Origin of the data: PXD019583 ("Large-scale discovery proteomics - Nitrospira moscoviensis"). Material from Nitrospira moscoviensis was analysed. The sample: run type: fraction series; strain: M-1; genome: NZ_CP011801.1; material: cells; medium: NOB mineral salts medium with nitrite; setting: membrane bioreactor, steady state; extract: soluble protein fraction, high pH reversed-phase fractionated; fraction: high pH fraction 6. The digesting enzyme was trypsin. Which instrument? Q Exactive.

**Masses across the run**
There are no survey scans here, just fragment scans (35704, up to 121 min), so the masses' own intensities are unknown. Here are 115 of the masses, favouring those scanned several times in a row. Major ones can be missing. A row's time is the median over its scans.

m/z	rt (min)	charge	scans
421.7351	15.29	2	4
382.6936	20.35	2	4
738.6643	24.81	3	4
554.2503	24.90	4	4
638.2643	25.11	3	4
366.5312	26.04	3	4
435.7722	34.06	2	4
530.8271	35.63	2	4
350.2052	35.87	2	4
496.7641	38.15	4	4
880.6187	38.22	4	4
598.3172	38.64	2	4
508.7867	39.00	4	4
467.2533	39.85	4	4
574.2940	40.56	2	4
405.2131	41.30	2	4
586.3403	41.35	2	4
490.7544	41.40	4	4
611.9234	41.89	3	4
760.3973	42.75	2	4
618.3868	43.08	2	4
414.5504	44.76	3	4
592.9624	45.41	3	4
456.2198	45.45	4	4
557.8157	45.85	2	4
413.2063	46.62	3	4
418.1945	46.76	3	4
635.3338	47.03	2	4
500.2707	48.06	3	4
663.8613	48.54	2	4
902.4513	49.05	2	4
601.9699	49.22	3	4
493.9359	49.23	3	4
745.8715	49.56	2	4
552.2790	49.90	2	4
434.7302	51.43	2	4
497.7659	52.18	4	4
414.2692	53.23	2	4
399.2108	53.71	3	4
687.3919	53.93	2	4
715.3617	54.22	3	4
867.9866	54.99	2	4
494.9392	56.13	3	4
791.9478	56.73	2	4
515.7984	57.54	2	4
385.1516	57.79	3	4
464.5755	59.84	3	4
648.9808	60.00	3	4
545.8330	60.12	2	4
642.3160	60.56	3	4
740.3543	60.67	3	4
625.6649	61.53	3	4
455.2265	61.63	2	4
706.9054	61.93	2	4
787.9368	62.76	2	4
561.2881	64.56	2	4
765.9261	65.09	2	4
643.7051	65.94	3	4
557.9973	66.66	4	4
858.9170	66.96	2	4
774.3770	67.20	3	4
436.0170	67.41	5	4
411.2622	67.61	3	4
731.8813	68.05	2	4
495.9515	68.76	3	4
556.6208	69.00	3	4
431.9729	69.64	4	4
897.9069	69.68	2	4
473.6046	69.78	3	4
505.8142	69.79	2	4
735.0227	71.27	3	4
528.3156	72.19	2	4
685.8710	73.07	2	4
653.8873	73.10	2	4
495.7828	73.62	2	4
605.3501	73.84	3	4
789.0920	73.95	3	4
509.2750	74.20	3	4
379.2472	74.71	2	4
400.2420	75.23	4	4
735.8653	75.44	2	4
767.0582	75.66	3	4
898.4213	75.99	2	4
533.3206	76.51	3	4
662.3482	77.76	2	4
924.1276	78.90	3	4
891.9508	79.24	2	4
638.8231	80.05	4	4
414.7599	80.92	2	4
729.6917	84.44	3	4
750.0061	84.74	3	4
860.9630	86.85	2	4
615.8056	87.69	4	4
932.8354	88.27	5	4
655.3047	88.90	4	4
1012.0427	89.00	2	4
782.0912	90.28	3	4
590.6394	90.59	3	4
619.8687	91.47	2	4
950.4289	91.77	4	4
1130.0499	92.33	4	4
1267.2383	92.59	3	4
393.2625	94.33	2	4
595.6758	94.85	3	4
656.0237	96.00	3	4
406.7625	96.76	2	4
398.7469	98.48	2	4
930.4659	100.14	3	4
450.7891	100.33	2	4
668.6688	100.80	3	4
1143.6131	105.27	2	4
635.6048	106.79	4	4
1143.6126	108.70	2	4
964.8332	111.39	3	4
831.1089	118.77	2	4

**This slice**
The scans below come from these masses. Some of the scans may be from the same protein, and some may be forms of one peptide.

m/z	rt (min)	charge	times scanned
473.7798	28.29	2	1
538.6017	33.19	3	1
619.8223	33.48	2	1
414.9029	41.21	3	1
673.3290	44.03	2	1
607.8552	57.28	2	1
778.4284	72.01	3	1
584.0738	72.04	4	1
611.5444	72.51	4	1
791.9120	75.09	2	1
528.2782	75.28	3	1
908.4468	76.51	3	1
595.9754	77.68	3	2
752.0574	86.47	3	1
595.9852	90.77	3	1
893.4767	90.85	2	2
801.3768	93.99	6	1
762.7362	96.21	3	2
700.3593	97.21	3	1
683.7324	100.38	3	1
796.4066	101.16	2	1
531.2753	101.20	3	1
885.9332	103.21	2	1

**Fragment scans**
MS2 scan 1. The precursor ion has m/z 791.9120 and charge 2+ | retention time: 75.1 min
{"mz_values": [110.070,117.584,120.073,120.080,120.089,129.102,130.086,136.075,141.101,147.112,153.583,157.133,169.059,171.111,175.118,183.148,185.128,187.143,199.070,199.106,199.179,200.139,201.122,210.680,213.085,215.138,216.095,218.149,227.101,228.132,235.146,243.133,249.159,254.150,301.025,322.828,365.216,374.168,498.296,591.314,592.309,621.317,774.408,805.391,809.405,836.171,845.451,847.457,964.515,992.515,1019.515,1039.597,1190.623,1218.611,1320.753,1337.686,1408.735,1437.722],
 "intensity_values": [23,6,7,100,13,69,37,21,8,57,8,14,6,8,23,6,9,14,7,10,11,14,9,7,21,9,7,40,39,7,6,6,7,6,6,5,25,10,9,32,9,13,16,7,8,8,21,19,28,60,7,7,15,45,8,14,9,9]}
Annotation:
y1+	147.112
y2+	218.149
y3+	365.216
y5+	591.314
y10++	621.317
b4+	498.296
b6+	774.408
b7+	845.451
b8+	992.515
b10+	1218.611
y1-H2O+	129.102
y1-NH3+	130.086
y2-H2O+	200.139
y2-NH3+	201.122
a2+	199.179
a8+	964.515
internal PE-CO	199.106
internal PE	227.101
internal FPE	374.168
F immonium	120.080
Likeliest peptide: LLDRFEAFPEFAK
Reliability: 0.99

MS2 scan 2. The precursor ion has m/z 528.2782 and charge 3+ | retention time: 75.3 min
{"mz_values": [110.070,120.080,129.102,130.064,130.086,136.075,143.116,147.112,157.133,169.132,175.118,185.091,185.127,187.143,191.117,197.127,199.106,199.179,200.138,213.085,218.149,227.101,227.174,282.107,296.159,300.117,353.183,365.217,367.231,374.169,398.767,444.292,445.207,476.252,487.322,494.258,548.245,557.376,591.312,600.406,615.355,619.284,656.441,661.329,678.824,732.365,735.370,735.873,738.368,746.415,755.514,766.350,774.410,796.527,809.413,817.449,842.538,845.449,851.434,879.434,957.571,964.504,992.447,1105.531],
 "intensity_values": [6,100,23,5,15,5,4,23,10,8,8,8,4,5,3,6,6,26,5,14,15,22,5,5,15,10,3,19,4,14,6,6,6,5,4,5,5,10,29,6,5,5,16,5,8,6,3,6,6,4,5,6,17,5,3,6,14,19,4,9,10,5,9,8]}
Same neutral mass as scan 1, in a different charge state and at about the same time. Shared peaks include that scan's b6+, b7+, y1+, y2+, y3+ and y5+.
Annotation:
y1+	147.112
y2+	218.149
y3+	365.217
y4+	494.258
y5+	591.312
y5++	296.159
y7+	809.413
y11++	678.824
y12++	735.370
b2+	227.174
b6+	774.410
b7+	845.449
y1-H2O+	129.102
y1-NH3+	130.086
y2-H2O+	200.138
y4-H2O+	476.252
a2+	199.179
a6+	746.415
a7+	817.449
internal PE-CO	199.106
internal PE	227.101
internal FPE	374.169
internal EAFP	445.207
internal DRFE	548.245
F immonium	120.080
y12++ 13C	735.873
Likeliest peptide: LLDRFEAFPEFAK
Reliability: 0.99

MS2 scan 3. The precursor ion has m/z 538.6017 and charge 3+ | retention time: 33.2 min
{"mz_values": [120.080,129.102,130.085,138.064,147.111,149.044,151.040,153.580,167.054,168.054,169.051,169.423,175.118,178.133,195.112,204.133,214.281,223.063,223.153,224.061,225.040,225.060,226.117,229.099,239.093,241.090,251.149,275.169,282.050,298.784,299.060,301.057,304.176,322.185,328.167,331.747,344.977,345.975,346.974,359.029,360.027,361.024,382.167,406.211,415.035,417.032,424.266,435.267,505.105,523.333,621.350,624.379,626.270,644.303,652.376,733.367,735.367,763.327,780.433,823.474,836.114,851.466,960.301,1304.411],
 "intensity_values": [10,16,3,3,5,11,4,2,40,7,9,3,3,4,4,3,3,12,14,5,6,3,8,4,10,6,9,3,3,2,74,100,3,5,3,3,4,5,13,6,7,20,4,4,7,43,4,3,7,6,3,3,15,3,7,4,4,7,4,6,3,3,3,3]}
Annotation: no assignments
Likeliest peptide: no peptide assigned

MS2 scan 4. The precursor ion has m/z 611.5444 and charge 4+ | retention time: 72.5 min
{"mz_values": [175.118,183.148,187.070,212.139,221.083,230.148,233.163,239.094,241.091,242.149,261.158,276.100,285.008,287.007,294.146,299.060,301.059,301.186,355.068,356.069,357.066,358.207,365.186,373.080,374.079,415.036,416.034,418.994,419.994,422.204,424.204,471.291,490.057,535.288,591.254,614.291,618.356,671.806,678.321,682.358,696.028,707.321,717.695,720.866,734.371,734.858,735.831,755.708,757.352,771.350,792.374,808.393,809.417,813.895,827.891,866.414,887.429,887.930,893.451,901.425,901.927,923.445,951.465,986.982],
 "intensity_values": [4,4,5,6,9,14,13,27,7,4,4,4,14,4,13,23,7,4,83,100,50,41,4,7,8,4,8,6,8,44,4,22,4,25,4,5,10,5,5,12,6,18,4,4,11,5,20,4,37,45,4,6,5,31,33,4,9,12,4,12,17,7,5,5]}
Annotation: no assignments
Likeliest peptide: no confident match

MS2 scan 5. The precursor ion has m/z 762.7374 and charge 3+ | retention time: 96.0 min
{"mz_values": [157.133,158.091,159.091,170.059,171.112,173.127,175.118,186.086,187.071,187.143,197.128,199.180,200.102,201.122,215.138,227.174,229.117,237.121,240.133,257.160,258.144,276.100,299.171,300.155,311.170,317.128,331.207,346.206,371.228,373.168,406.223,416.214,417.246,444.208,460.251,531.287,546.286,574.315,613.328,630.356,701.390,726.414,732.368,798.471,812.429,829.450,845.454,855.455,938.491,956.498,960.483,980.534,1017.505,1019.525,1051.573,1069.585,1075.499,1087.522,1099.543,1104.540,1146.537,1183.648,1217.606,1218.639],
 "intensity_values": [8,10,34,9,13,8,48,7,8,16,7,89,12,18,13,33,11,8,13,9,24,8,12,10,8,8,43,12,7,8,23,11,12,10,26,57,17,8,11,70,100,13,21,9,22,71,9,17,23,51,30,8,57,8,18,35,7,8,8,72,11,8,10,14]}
Annotation:
y1+	175.118
y3+	331.207
y4+	460.251
y5+	531.287
y6+	630.356
y7+	701.390
y8+	829.450
y9+	960.483
y10+	1017.505
y11+	1104.540
b2+	171.112
b3+	299.171
b6+	613.328
b7+	726.414
b8+	855.455
b9+	956.498
b10+	1069.585
y1-NH3+	158.091
y2-NH3+	257.160
y8-NH3+	812.429
y8-H2O++	406.223
y11-NH3+	1087.522
b9-H2O+	938.491
b10-H2O+	1051.573
internal LS-CO	173.127
internal GQ	186.086
internal GE	187.071
internal TI-CO	187.143
internal TI-H2O	197.128
internal IL-CO	199.180
internal QA	200.102
internal LS	201.122
internal TI	215.138
internal IL	227.174
internal EK-H2O	240.133
internal EK	258.144
internal SGM	276.100
internal VAE	300.155
internal GMQ	317.128
internal EKL	371.228
Likeliest peptide: LGQGEKLETILSGMQAVAEGVR
Reliability: 0.99

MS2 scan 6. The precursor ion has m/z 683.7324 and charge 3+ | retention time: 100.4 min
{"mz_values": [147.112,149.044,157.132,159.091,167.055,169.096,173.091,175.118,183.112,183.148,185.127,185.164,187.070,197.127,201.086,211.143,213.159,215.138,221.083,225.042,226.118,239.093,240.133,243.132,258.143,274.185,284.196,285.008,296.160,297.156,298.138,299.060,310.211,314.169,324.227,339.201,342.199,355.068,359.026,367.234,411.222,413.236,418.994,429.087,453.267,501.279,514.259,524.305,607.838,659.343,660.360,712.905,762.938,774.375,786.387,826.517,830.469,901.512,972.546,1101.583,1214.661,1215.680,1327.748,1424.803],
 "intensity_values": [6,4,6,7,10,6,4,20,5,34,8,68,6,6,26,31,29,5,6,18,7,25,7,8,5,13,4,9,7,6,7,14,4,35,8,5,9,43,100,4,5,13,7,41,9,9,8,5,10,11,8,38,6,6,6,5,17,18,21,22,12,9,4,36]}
Annotation:
y1+	175.118
y2+	274.185
y5+	660.360
y7+	830.469
y8+	901.512
y9+	972.546
y10+	1101.583
y11+	1214.661
y11++	607.838
y12+	1327.748
y13+	1424.803
y13++	712.905
b2+	213.159
b3+	342.199
b4+	413.236
y4-H2O+	514.259
a2+	185.164
internal ALV	284.196
internal IEA-H2O	296.160
internal LVP	310.211
internal IEA	314.169
internal PLL	324.227
internal PLLE	453.267
internal PLLEA	524.305
Likeliest peptide: VIEALVPLLEAAGLKEEVR
Reliability: 0.99

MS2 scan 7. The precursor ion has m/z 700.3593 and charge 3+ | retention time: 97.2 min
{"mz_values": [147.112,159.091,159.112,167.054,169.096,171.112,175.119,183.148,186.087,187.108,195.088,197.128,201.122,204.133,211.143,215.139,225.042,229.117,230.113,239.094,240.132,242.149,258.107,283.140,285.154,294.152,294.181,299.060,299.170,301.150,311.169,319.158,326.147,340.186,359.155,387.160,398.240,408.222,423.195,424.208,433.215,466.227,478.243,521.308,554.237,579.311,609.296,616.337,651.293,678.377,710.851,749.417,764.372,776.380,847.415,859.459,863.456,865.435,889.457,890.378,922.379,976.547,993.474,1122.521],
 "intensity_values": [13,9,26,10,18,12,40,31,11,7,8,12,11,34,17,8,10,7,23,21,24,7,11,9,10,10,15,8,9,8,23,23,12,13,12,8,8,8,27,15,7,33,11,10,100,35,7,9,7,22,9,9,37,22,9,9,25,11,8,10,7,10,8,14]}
Annotation:
y1+	147.112
y2+	204.133
y3+	319.158
y4+	466.227
y5+	579.311
y6+	678.377
y7+	749.417
y8+	863.456
y9+	976.547
b2+	195.088
b3+	294.152
b4+	423.195
b5+	554.237
b6+	651.293
b6++	326.147
b7+	764.372
b8++	433.215
b9+	993.474
b10+	1122.521
b13++	710.851
y2-NH3+	187.108
y3-H2O+	301.150
b8-H2O+	847.415
b8-H2O++	424.208
b11-H2O++	609.296
internal AV	171.112
internal PI-CO	183.148
internal NA	186.087
internal IT-H2O	197.128
internal VE-CO	201.122
internal PI	211.143
internal IT	215.139
internal VE	229.117
internal TQ	230.113
internal QE	258.107
internal NAV	285.154
internal INA	299.170
internal TQE	359.155
internal INAV	398.240
Likeliest peptide: HGVEMPITQEINAVLFDGK as its M+1 isotope
Reliability: 0.99

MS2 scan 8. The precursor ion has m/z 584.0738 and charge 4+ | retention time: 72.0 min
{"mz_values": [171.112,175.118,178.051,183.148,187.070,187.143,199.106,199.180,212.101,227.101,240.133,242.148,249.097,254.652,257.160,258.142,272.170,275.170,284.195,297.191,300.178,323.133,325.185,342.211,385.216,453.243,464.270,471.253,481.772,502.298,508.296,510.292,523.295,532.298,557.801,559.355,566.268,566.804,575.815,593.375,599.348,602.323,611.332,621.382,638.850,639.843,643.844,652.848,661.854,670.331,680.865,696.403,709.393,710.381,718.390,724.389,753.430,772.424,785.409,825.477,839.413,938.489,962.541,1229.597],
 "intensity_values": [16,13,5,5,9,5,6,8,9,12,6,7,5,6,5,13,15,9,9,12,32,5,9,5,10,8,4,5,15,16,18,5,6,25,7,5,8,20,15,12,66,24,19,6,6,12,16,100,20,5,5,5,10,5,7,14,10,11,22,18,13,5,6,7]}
Annotation:
y2+	275.170
y5+	502.298
y6+	599.348
y6++	300.178
y8+	785.409
b3+	385.216
b7+	825.477
b8+	962.541
b8++	481.772
b9++	532.298
b10++	575.815
b11++	611.332
b12++	661.854
b13++	718.390
y2-H2O+	257.160
y2-NH3+	258.142
y7-H2O+	710.381
b9-H2O++	523.295
b10-H2O++	566.804
b11-H2O++	602.323
b12-H2O++	652.848
b13-H2O++	709.393
internal LG	171.112
internal GE	187.070
internal EP-CO	199.106
internal PGG	212.101
internal EP	227.101
internal LQ	242.148
internal LLG	284.195
internal PGGL	325.185
internal PGGLQ	453.243
Likeliest peptide: RIDVILDHTSATLLGEPGGLQK
Reliability: 0.99

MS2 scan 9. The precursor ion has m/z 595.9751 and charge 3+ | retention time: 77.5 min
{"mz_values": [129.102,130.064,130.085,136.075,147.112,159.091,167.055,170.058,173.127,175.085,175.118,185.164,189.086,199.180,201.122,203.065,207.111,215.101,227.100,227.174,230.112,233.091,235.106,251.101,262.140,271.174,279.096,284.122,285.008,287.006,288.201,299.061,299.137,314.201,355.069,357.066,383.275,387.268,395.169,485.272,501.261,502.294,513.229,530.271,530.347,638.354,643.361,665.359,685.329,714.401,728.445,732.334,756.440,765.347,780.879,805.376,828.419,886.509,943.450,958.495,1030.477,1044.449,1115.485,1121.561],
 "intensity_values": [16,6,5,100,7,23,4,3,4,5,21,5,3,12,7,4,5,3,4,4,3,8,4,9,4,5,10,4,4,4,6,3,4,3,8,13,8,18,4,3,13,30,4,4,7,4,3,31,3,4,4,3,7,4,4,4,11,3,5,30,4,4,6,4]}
Annotation:
y1+	175.118
y2+	288.201
y3+	387.268
y4+	502.294
y5+	665.359
y6+	828.419
y7+	943.450
y8+	1030.477
b2+	227.174
b3+	383.275
b4+	530.347
b5++	314.201
b6+	756.440
b8+	958.495
b9+	1121.561
y2-NH3+	271.174
y4-NH3+	485.272
a2+	199.180
a6+	728.445
internal SD	203.065
internal DV	215.101
internal PE	227.100
internal DY-CO	251.101
internal DY	279.096
internal RFPE	530.271
Y immonium	136.075
Likeliest peptide: LIRFPESDYYDVLR
Reliability: 0.99

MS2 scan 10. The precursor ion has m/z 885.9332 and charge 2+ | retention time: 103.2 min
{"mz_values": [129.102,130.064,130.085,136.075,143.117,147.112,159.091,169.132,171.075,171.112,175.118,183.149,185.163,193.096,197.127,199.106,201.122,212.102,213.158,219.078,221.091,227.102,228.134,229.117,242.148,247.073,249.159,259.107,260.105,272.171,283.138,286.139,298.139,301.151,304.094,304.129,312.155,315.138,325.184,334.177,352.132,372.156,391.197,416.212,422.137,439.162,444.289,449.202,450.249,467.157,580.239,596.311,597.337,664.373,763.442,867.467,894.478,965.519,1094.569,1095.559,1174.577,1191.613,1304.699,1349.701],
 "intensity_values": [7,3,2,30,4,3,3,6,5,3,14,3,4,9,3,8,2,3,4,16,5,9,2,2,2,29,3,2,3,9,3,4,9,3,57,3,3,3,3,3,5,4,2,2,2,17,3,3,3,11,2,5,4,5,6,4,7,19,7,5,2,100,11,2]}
Annotation:
y1+	175.118
y5+	664.373
y6+	763.442
y7+	894.478
y8+	965.519
y9+	1094.569
y10+	1191.613
y10++	596.311
y11+	1304.699
b2+	247.073
b3+	304.094
b4+	467.157
b5+	580.239
y10-NH3+	1174.577
a2+	219.078
a4+	439.162
internal LV-CO	185.163
internal GY-CO	193.096
internal PE-CO	199.106
internal LV	213.158
internal GY	221.091
internal PE	227.102
internal PEA	298.139
internal GYL	334.177
internal MGY	352.132
internal NYL	391.197
Y immonium	136.075
Likeliest peptide: DMGYLPEAMVNYLVR
Reliability: 0.90

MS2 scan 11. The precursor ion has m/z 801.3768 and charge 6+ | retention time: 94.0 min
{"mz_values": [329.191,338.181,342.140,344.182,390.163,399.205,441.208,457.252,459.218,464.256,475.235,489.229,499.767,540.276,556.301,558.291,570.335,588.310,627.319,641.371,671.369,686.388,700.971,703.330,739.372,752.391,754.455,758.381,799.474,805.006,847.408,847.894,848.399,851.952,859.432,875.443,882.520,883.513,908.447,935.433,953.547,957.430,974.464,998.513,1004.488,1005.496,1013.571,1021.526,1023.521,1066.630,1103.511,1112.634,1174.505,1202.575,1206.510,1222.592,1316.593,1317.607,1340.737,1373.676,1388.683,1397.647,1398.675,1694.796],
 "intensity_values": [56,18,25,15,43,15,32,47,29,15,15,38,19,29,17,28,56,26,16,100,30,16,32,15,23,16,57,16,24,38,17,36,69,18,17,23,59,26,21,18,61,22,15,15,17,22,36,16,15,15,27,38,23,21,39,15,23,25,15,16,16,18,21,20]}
Annotation: no assignments
Likeliest peptide: unknown

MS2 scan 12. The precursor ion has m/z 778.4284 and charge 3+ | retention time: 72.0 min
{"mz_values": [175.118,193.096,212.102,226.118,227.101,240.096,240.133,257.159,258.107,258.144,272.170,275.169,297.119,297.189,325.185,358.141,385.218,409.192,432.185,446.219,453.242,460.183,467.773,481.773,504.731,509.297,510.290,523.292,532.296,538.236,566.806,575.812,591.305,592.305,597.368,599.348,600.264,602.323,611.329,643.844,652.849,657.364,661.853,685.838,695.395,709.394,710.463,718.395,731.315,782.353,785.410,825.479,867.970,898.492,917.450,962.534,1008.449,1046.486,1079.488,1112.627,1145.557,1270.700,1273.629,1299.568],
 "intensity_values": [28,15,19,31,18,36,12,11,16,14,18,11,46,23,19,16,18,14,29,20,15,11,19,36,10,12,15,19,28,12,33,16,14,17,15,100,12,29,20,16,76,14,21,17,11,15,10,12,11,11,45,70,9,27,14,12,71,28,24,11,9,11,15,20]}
Same neutral mass as scan 8, at another charge and at about the same time. The peaks in common include scan 8's b9++, b10++, b11++, b12++, b13++, y2+, y6+ and y8+.
Annotation:
y2+	275.169
y6+	599.348
y8+	785.410
y9+	898.492
y11+	1112.627
y13+	1270.700
b3+	385.218
b5+	597.368
b7+	825.479
b8+	962.534
b8++	481.773
b9++	532.296
b10++	575.812
b11++	611.329
b12++	661.853
b13++	718.395
b16++	867.970
y2-H2O+	257.159
y2-NH3+	258.144
b9-H2O++	523.292
b10-H2O++	566.806
b11-H2O++	602.323
b12-H2O++	652.849
b13-H2O++	709.394
internal PGG	212.102
internal EP	227.101
internal PGGL	325.185
internal PGGLQ	453.242
Likeliest peptide: RIDVILDHTSATLLGEPGGLQK
Reliability: 0.99
Probable co-eluting peptide: EQGYAPEMIEMMK/2 at m/z 778.84, with b2+ 258.107, y3+ 409.192, y4+ 538.236, y6+ 782.353, y8+ 1008.449, y9+ 1079.488, y11+ 1299.568

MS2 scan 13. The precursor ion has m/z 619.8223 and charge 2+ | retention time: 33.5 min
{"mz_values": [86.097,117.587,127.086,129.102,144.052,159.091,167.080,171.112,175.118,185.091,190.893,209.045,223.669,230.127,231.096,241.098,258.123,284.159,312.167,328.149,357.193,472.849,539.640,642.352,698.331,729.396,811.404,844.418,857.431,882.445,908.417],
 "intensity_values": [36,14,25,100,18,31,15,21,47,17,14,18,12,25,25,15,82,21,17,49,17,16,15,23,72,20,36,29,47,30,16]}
Annotation:
y1+	175.118
y7+	698.331
y8+	811.404
y9+	882.445
b2+	258.123
b3+	357.193
a2+	230.127
internal AV	171.112
L/I immonium	86.097
W immonium	159.091
Likeliest peptide: WAVALGGGTNHR
Reliability: 0.90

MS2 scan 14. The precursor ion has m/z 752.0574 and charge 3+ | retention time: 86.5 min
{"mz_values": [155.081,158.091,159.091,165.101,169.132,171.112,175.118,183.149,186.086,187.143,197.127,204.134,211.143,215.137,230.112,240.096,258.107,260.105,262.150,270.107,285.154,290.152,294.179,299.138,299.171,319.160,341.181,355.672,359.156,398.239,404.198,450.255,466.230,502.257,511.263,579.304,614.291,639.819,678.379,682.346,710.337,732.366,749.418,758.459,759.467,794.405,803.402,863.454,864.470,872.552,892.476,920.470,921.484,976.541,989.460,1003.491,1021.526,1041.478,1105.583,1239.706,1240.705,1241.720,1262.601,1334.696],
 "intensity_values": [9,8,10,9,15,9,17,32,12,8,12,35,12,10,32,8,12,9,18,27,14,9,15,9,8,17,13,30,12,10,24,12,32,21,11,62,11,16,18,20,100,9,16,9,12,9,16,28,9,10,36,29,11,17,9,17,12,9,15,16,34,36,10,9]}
Annotation:
y2+	204.134
y3+	319.160
y4+	466.230
y6+	678.379
y7+	749.418
y8+	863.454
y9+	976.541
y10+	1105.583
y12+	1334.696
b4+	450.255
b5+	579.304
b5++	290.152
b6+	710.337
b6++	355.672
b7++	404.198
b8+	920.470
b9+	1021.526
b9++	511.263
b11++	639.819
b9-H2O++	502.257
a6+	682.346
a8+	892.476
internal NA-CO	158.091
internal AV	171.112
internal PI-CO	183.149
internal NA	186.086
internal IT-CO	187.143
internal IT-H2O	197.127
internal PI	211.143
internal IT	215.137
internal TQ	230.112
internal QE-H2O	240.096
internal QE	258.107
internal NAV	285.154
internal INA	299.171
internal TQE	359.156
internal INAV	398.239
Likeliest peptide: RHGVEMPITQEINAVLFDGK
Reliability: 0.99

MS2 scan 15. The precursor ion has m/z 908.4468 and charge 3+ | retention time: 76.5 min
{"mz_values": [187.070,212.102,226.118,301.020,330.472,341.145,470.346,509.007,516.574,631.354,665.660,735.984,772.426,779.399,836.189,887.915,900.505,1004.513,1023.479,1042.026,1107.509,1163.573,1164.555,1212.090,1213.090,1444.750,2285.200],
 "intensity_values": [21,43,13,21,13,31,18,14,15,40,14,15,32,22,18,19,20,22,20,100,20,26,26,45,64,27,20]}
Annotation:
y7+	631.354
y16++	779.399
y21++	1042.026
y23++	1163.573
y24++	1212.090
b2+	187.070
internal PGG	212.102
internal PNE	341.145
Likeliest peptide: DAIPNEPGGWQPRPFAVSGDGSGLAAR as its M+1 isotope
Reliability: 0.60

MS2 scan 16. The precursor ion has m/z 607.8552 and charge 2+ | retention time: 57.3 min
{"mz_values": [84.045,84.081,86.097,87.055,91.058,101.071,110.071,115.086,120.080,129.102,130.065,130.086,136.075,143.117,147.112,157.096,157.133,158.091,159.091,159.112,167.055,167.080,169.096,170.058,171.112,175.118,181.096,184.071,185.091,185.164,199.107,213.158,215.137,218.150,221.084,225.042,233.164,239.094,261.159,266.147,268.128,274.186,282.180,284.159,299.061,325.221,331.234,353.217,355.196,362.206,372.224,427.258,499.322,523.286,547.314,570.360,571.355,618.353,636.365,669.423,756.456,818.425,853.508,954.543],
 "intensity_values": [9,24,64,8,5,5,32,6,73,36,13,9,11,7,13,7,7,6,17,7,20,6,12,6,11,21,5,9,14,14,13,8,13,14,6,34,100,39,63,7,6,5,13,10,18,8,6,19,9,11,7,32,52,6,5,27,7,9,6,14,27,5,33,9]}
Annotation:
y1+	147.112
y2+	218.150
y3+	331.234
y5+	499.322
y6+	570.360
y7+	669.423
y8+	756.456
y9+	853.508
y9++	427.258
y10+	954.543
b2+	261.159
b3+	362.206
y1-H2O+	129.102
y1-NH3+	130.086
a2+	233.164
internal VA-CO	143.117
internal PS-CO	157.096
internal PS-H2O	167.080
internal AP	169.096
internal VA	171.112
internal TP-H2O	181.096
internal PS	185.091
internal TP	199.107
internal LT	215.137
internal PSV-H2O	266.147
internal PAL	282.180
internal PSV	284.159
internal APAL	353.217
internal PSVA	355.196
internal PSVAPA	523.286
K-NH3 immonium	84.081
L/I immonium	86.097
F immonium	120.080
Likeliest peptide: FLTPSVAPALAK
Reliability: 0.99

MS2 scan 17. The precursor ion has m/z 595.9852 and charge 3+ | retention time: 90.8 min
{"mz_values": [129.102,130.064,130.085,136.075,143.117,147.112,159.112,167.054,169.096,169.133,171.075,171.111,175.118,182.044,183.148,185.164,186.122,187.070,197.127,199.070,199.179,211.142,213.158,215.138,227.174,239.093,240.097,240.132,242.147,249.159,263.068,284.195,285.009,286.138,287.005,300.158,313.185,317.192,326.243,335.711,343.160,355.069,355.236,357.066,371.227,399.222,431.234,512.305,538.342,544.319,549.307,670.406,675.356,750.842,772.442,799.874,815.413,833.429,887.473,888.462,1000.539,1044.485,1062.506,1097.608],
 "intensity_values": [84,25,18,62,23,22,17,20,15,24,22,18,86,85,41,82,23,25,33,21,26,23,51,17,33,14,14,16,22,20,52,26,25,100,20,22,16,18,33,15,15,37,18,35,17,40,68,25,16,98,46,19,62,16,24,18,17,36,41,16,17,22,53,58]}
Annotation:
y1+	175.118
y3+	317.192
y4+	431.234
y5+	544.319
y6+	675.356
y8+	833.429
y11+	1062.506
b2+	187.070
b3+	286.138
b4+	399.222
b5+	512.305
y8-H2O+	815.413
y11-H2O+	1044.485
a4+	371.227
internal VLL	326.243
internal LGGD	343.160
Likeliest peptide: ADVLLVLGGDGTMLNAAR
Reliability: 0.99

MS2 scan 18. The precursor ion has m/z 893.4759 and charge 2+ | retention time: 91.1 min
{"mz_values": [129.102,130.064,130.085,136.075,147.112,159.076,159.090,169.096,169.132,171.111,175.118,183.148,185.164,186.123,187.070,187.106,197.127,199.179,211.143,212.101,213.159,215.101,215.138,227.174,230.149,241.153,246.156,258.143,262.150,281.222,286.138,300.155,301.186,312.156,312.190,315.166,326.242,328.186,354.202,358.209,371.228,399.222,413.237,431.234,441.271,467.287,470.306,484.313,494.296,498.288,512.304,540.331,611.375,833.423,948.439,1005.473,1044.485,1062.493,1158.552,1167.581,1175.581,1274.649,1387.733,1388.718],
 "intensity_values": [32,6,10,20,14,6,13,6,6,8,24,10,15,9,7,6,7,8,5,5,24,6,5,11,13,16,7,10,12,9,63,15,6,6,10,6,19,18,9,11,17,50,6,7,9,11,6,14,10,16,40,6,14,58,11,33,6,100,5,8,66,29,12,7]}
The same neutral mass as scan 17, at another charge and at about the same time. Recurring here: scan 17's b2+, b3+, b4+, b5+, y1+, y4+, y8+ and y11+.
Annotation:
y1+	175.118
y2+	246.156
y4+	431.234
y8+	833.423
y9+	948.439
y10+	1005.473
y11+	1062.493
y12+	1175.581
y13+	1274.649
y14+	1387.733
b2+	187.070
b3+	286.138
b4+	399.222
b5+	512.304
b6+	611.375
y11-H2O+	1044.485
y12-NH3+	1158.552
b5-H2O+	494.296
a2+	159.076
a3+	258.143
a4+	371.228
a5+	484.313
internal LG	171.111
internal VL-CO	185.164
internal DV-CO	187.106
internal LL-CO	199.179
internal VL	213.159
internal DV	215.101
internal LL	227.174
internal VLL	326.242
internal DVL	328.186
internal DVLL	441.271
Likeliest peptide: ADVLLVLGGDGTMLNAAR
Reliability: 0.99

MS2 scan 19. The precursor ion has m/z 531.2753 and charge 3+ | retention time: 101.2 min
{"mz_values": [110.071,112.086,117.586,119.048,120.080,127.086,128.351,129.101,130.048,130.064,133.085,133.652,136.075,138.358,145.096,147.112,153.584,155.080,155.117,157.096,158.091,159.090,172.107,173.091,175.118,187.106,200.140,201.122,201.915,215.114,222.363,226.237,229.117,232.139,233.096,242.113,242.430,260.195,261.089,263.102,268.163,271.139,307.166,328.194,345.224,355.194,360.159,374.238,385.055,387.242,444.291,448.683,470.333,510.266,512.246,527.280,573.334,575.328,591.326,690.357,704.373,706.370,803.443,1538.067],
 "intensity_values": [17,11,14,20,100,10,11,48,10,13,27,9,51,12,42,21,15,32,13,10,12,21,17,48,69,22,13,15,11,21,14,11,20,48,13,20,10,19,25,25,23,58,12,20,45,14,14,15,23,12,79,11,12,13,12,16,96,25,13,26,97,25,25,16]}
Annotation:
y1+	175.118
y2+	232.139
y3+	345.224
y4+	444.291
y5+	573.334
y6+	704.373
y7+	803.443
b2+	173.091
b6+	527.280
y1-NH3+	158.091
y2-NH3+	215.114
y3-NH3+	328.194
b2-H2O+	155.080
b3-H2O+	242.113
a2+	145.096
internal EV-CO	201.122
internal EV	229.117
internal ME-CO	233.096
internal ME	261.089
internal FD	263.102
internal PGL	268.163
internal SPGL	355.194
internal VME	360.159
R-NH3 immonium	112.086
F immonium	120.080
Likeliest peptide: TASPGLFDVMEVLGR
Reliability: 0.99

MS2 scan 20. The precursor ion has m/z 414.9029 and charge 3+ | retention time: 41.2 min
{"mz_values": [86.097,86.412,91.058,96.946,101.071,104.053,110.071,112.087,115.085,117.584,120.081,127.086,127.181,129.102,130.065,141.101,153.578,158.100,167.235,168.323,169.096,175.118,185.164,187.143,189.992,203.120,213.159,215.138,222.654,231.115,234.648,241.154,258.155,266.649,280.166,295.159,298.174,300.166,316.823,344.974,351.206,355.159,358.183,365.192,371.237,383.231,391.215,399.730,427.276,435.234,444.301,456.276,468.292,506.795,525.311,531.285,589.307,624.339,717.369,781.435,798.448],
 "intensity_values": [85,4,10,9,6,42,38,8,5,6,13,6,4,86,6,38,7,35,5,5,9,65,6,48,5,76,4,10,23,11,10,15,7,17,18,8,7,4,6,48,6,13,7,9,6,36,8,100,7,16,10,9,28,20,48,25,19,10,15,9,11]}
Annotation:
y1+	175.118
y3+	444.301
y3++	222.654
y4++	280.166
y6++	351.206
y7+	798.448
y7++	399.730
y8++	456.276
y9++	506.795
b2+	231.115
y3-NH3+	427.276
y7-NH3+	781.435
y7-NH3++	391.215
a2+	203.120
internal PA-CO	141.101
internal PA	169.096
internal TL-CO	187.143
internal TL	215.138
internal PAAD	355.159
internal PAADIR	624.339
L/I immonium	86.097
M immonium	104.053
R-NH3 immonium	112.087
Likeliest peptide: MVTLPAADIRR
Reliability: 0.99

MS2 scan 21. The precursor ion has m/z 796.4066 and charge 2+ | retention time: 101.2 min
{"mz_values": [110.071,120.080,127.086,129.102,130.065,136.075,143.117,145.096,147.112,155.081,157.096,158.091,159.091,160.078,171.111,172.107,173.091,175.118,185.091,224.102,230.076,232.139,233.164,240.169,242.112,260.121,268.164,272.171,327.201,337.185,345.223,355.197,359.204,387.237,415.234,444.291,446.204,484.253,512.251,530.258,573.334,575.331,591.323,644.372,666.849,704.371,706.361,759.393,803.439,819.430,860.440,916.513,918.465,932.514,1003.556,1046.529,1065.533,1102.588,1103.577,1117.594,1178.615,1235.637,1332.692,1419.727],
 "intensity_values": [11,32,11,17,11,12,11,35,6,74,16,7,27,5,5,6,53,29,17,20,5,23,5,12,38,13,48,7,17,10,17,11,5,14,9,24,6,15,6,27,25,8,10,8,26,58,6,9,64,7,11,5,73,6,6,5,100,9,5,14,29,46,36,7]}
The same neutral mass as scan 19, at another charge and at about the same time. The peaks in common include that scan's b2+, y1+, y2+, y3+, y4+, y5+, y6+ and y7+.
Annotation:
y1+	175.118
y2+	232.139
y3+	345.223
y4+	444.291
y5+	573.334
y6+	704.371
y7+	803.439
y8+	918.465
y9+	1065.533
y10+	1178.615
y11+	1235.637
y12+	1332.692
y12++	666.849
y13+	1419.727
b2+	173.091
b3+	260.121
y1-NH3+	158.091
b2-H2O+	155.081
b3-H2O+	242.112
a2+	145.096
internal GL-CO	143.117
internal SP-CO	157.096
internal GL	171.111
internal SP	185.091
internal PGL	268.164
internal SPGL	355.197
internal PGLF	415.234
internal PGLFD	530.258
F immonium	120.080
Likeliest peptide: TASPGLFDVMEVLGR
Reliability: 0.99

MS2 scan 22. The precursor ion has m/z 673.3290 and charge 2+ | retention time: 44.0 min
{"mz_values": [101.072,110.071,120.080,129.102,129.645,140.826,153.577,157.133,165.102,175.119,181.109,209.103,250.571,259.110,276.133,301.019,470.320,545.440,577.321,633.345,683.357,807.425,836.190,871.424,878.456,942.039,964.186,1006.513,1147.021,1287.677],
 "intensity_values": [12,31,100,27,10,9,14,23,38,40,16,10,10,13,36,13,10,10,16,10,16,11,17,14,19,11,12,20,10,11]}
Annotation:
y1+	175.119
y5+	577.321
y7+	871.424
b2+	276.133
b2-NH3+	259.110
Q immonium	101.072
F immonium	120.080
Likeliest peptide: FQQAFM[+15.9949]TSTLR
Reliability: 0.90

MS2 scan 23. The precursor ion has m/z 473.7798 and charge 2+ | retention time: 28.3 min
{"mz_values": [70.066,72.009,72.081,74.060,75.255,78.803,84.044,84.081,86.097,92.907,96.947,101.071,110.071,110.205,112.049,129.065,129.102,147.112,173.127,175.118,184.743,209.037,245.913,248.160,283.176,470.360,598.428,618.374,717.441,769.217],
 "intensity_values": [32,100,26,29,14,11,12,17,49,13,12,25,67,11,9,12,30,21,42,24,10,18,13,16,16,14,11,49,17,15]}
Annotation:
y1+	147.112
y2+	248.160
y6+	618.374
y7+	717.441
b2+	129.065
y1-H2O+	129.102
a2+	101.071
V immonium	72.081
T immonium	74.060
K-NH3 immonium	84.081
L/I immonium	86.097
Likeliest peptide: GATVSVALTK
Reliability: 0.99

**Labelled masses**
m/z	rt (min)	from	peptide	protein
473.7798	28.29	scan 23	GATVSVALTK	DUF5666 domain-containing protein (A0A0K2G7S6)
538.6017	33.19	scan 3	unknown	-
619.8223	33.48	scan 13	WAVALGGGTNHR	nadC
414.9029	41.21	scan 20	MVTLPAADIRR	nadC
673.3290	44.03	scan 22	FQQAFM[+15.9949]TSTLR	gpsA
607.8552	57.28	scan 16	FLTPSVAPALAK	gltX
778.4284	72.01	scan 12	RIDVILDHTSATLLGEPGGLQK	ppnK
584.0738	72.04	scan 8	RIDVILDHTSATLLGEPGGLQK	ppnK
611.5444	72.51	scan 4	unknown	-
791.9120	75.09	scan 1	LLDRFEAFPEFAK	gltX
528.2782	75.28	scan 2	LLDRFEAFPEFAK	gltX
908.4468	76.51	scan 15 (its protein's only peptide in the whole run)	DAIPNEPGGWQPRPFAVSGDGSGLAAR as its M+1 isotope (uncertain)	Filamentous haemagglutinin FhaB/tRNA nuclease CdiA-like TPS domain-containing protein (A0A0K2GEA8), if the peptide is right (rests on one peptide)
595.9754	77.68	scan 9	LIRFPESDYYDVLR	ppnK
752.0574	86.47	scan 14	RHGVEMPITQEINAVLFDGK	gpsA
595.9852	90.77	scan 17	ADVLLVLGGDGTMLNAAR	ppnK
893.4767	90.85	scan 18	ADVLLVLGGDGTMLNAAR	ppnK
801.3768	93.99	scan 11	unknown	-
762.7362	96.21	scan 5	LGQGEKLETILSGMQAVAEGVR	gpsA
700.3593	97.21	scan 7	HGVEMPITQEINAVLFDGK as its M+1 isotope	gpsA
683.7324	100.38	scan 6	VIEALVPLLEAAGLKEEVR	gltX
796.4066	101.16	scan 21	TASPGLFDVMEVLGR	gltX
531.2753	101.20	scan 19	TASPGLFDVMEVLGR	gltX
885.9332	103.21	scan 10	DMGYLPEAMVNYLVR	gltX

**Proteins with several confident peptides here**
- Scans 1, 2, 6, 10, 16, 19 and 21: 5 peptides of Glutamate--tRNA ligase (gltX, A0A0K2GIC9). These scans cover residues 252-266, 319-337, 383-407 and 440-454 of its 471 residues.
- Scans 5, 7, 14 and 22: 4 peptides of Glycerol-3-phosphate dehydrogenase [NAD(P)+] (gpsA, A0A0K2G7I1). These scans cover residues 170-180, 269-290 and 301-320 of its 341 residues.
- Scans 8, 9, 12, 17 and 18: 3 peptides of NAD kinase (ppnK, A0A0K2GC27). These scans cover residues 32-53, 60-77 and 265-278 of its 286 residues.
- Scans 13 and 20: 2 peptides of Probable nicotinate-nucleotide pyrophosphorylase [carboxylating] (nadC, A0A0K2GD52). These scans cover residues 1-11 and 146-157 of its 293 residues.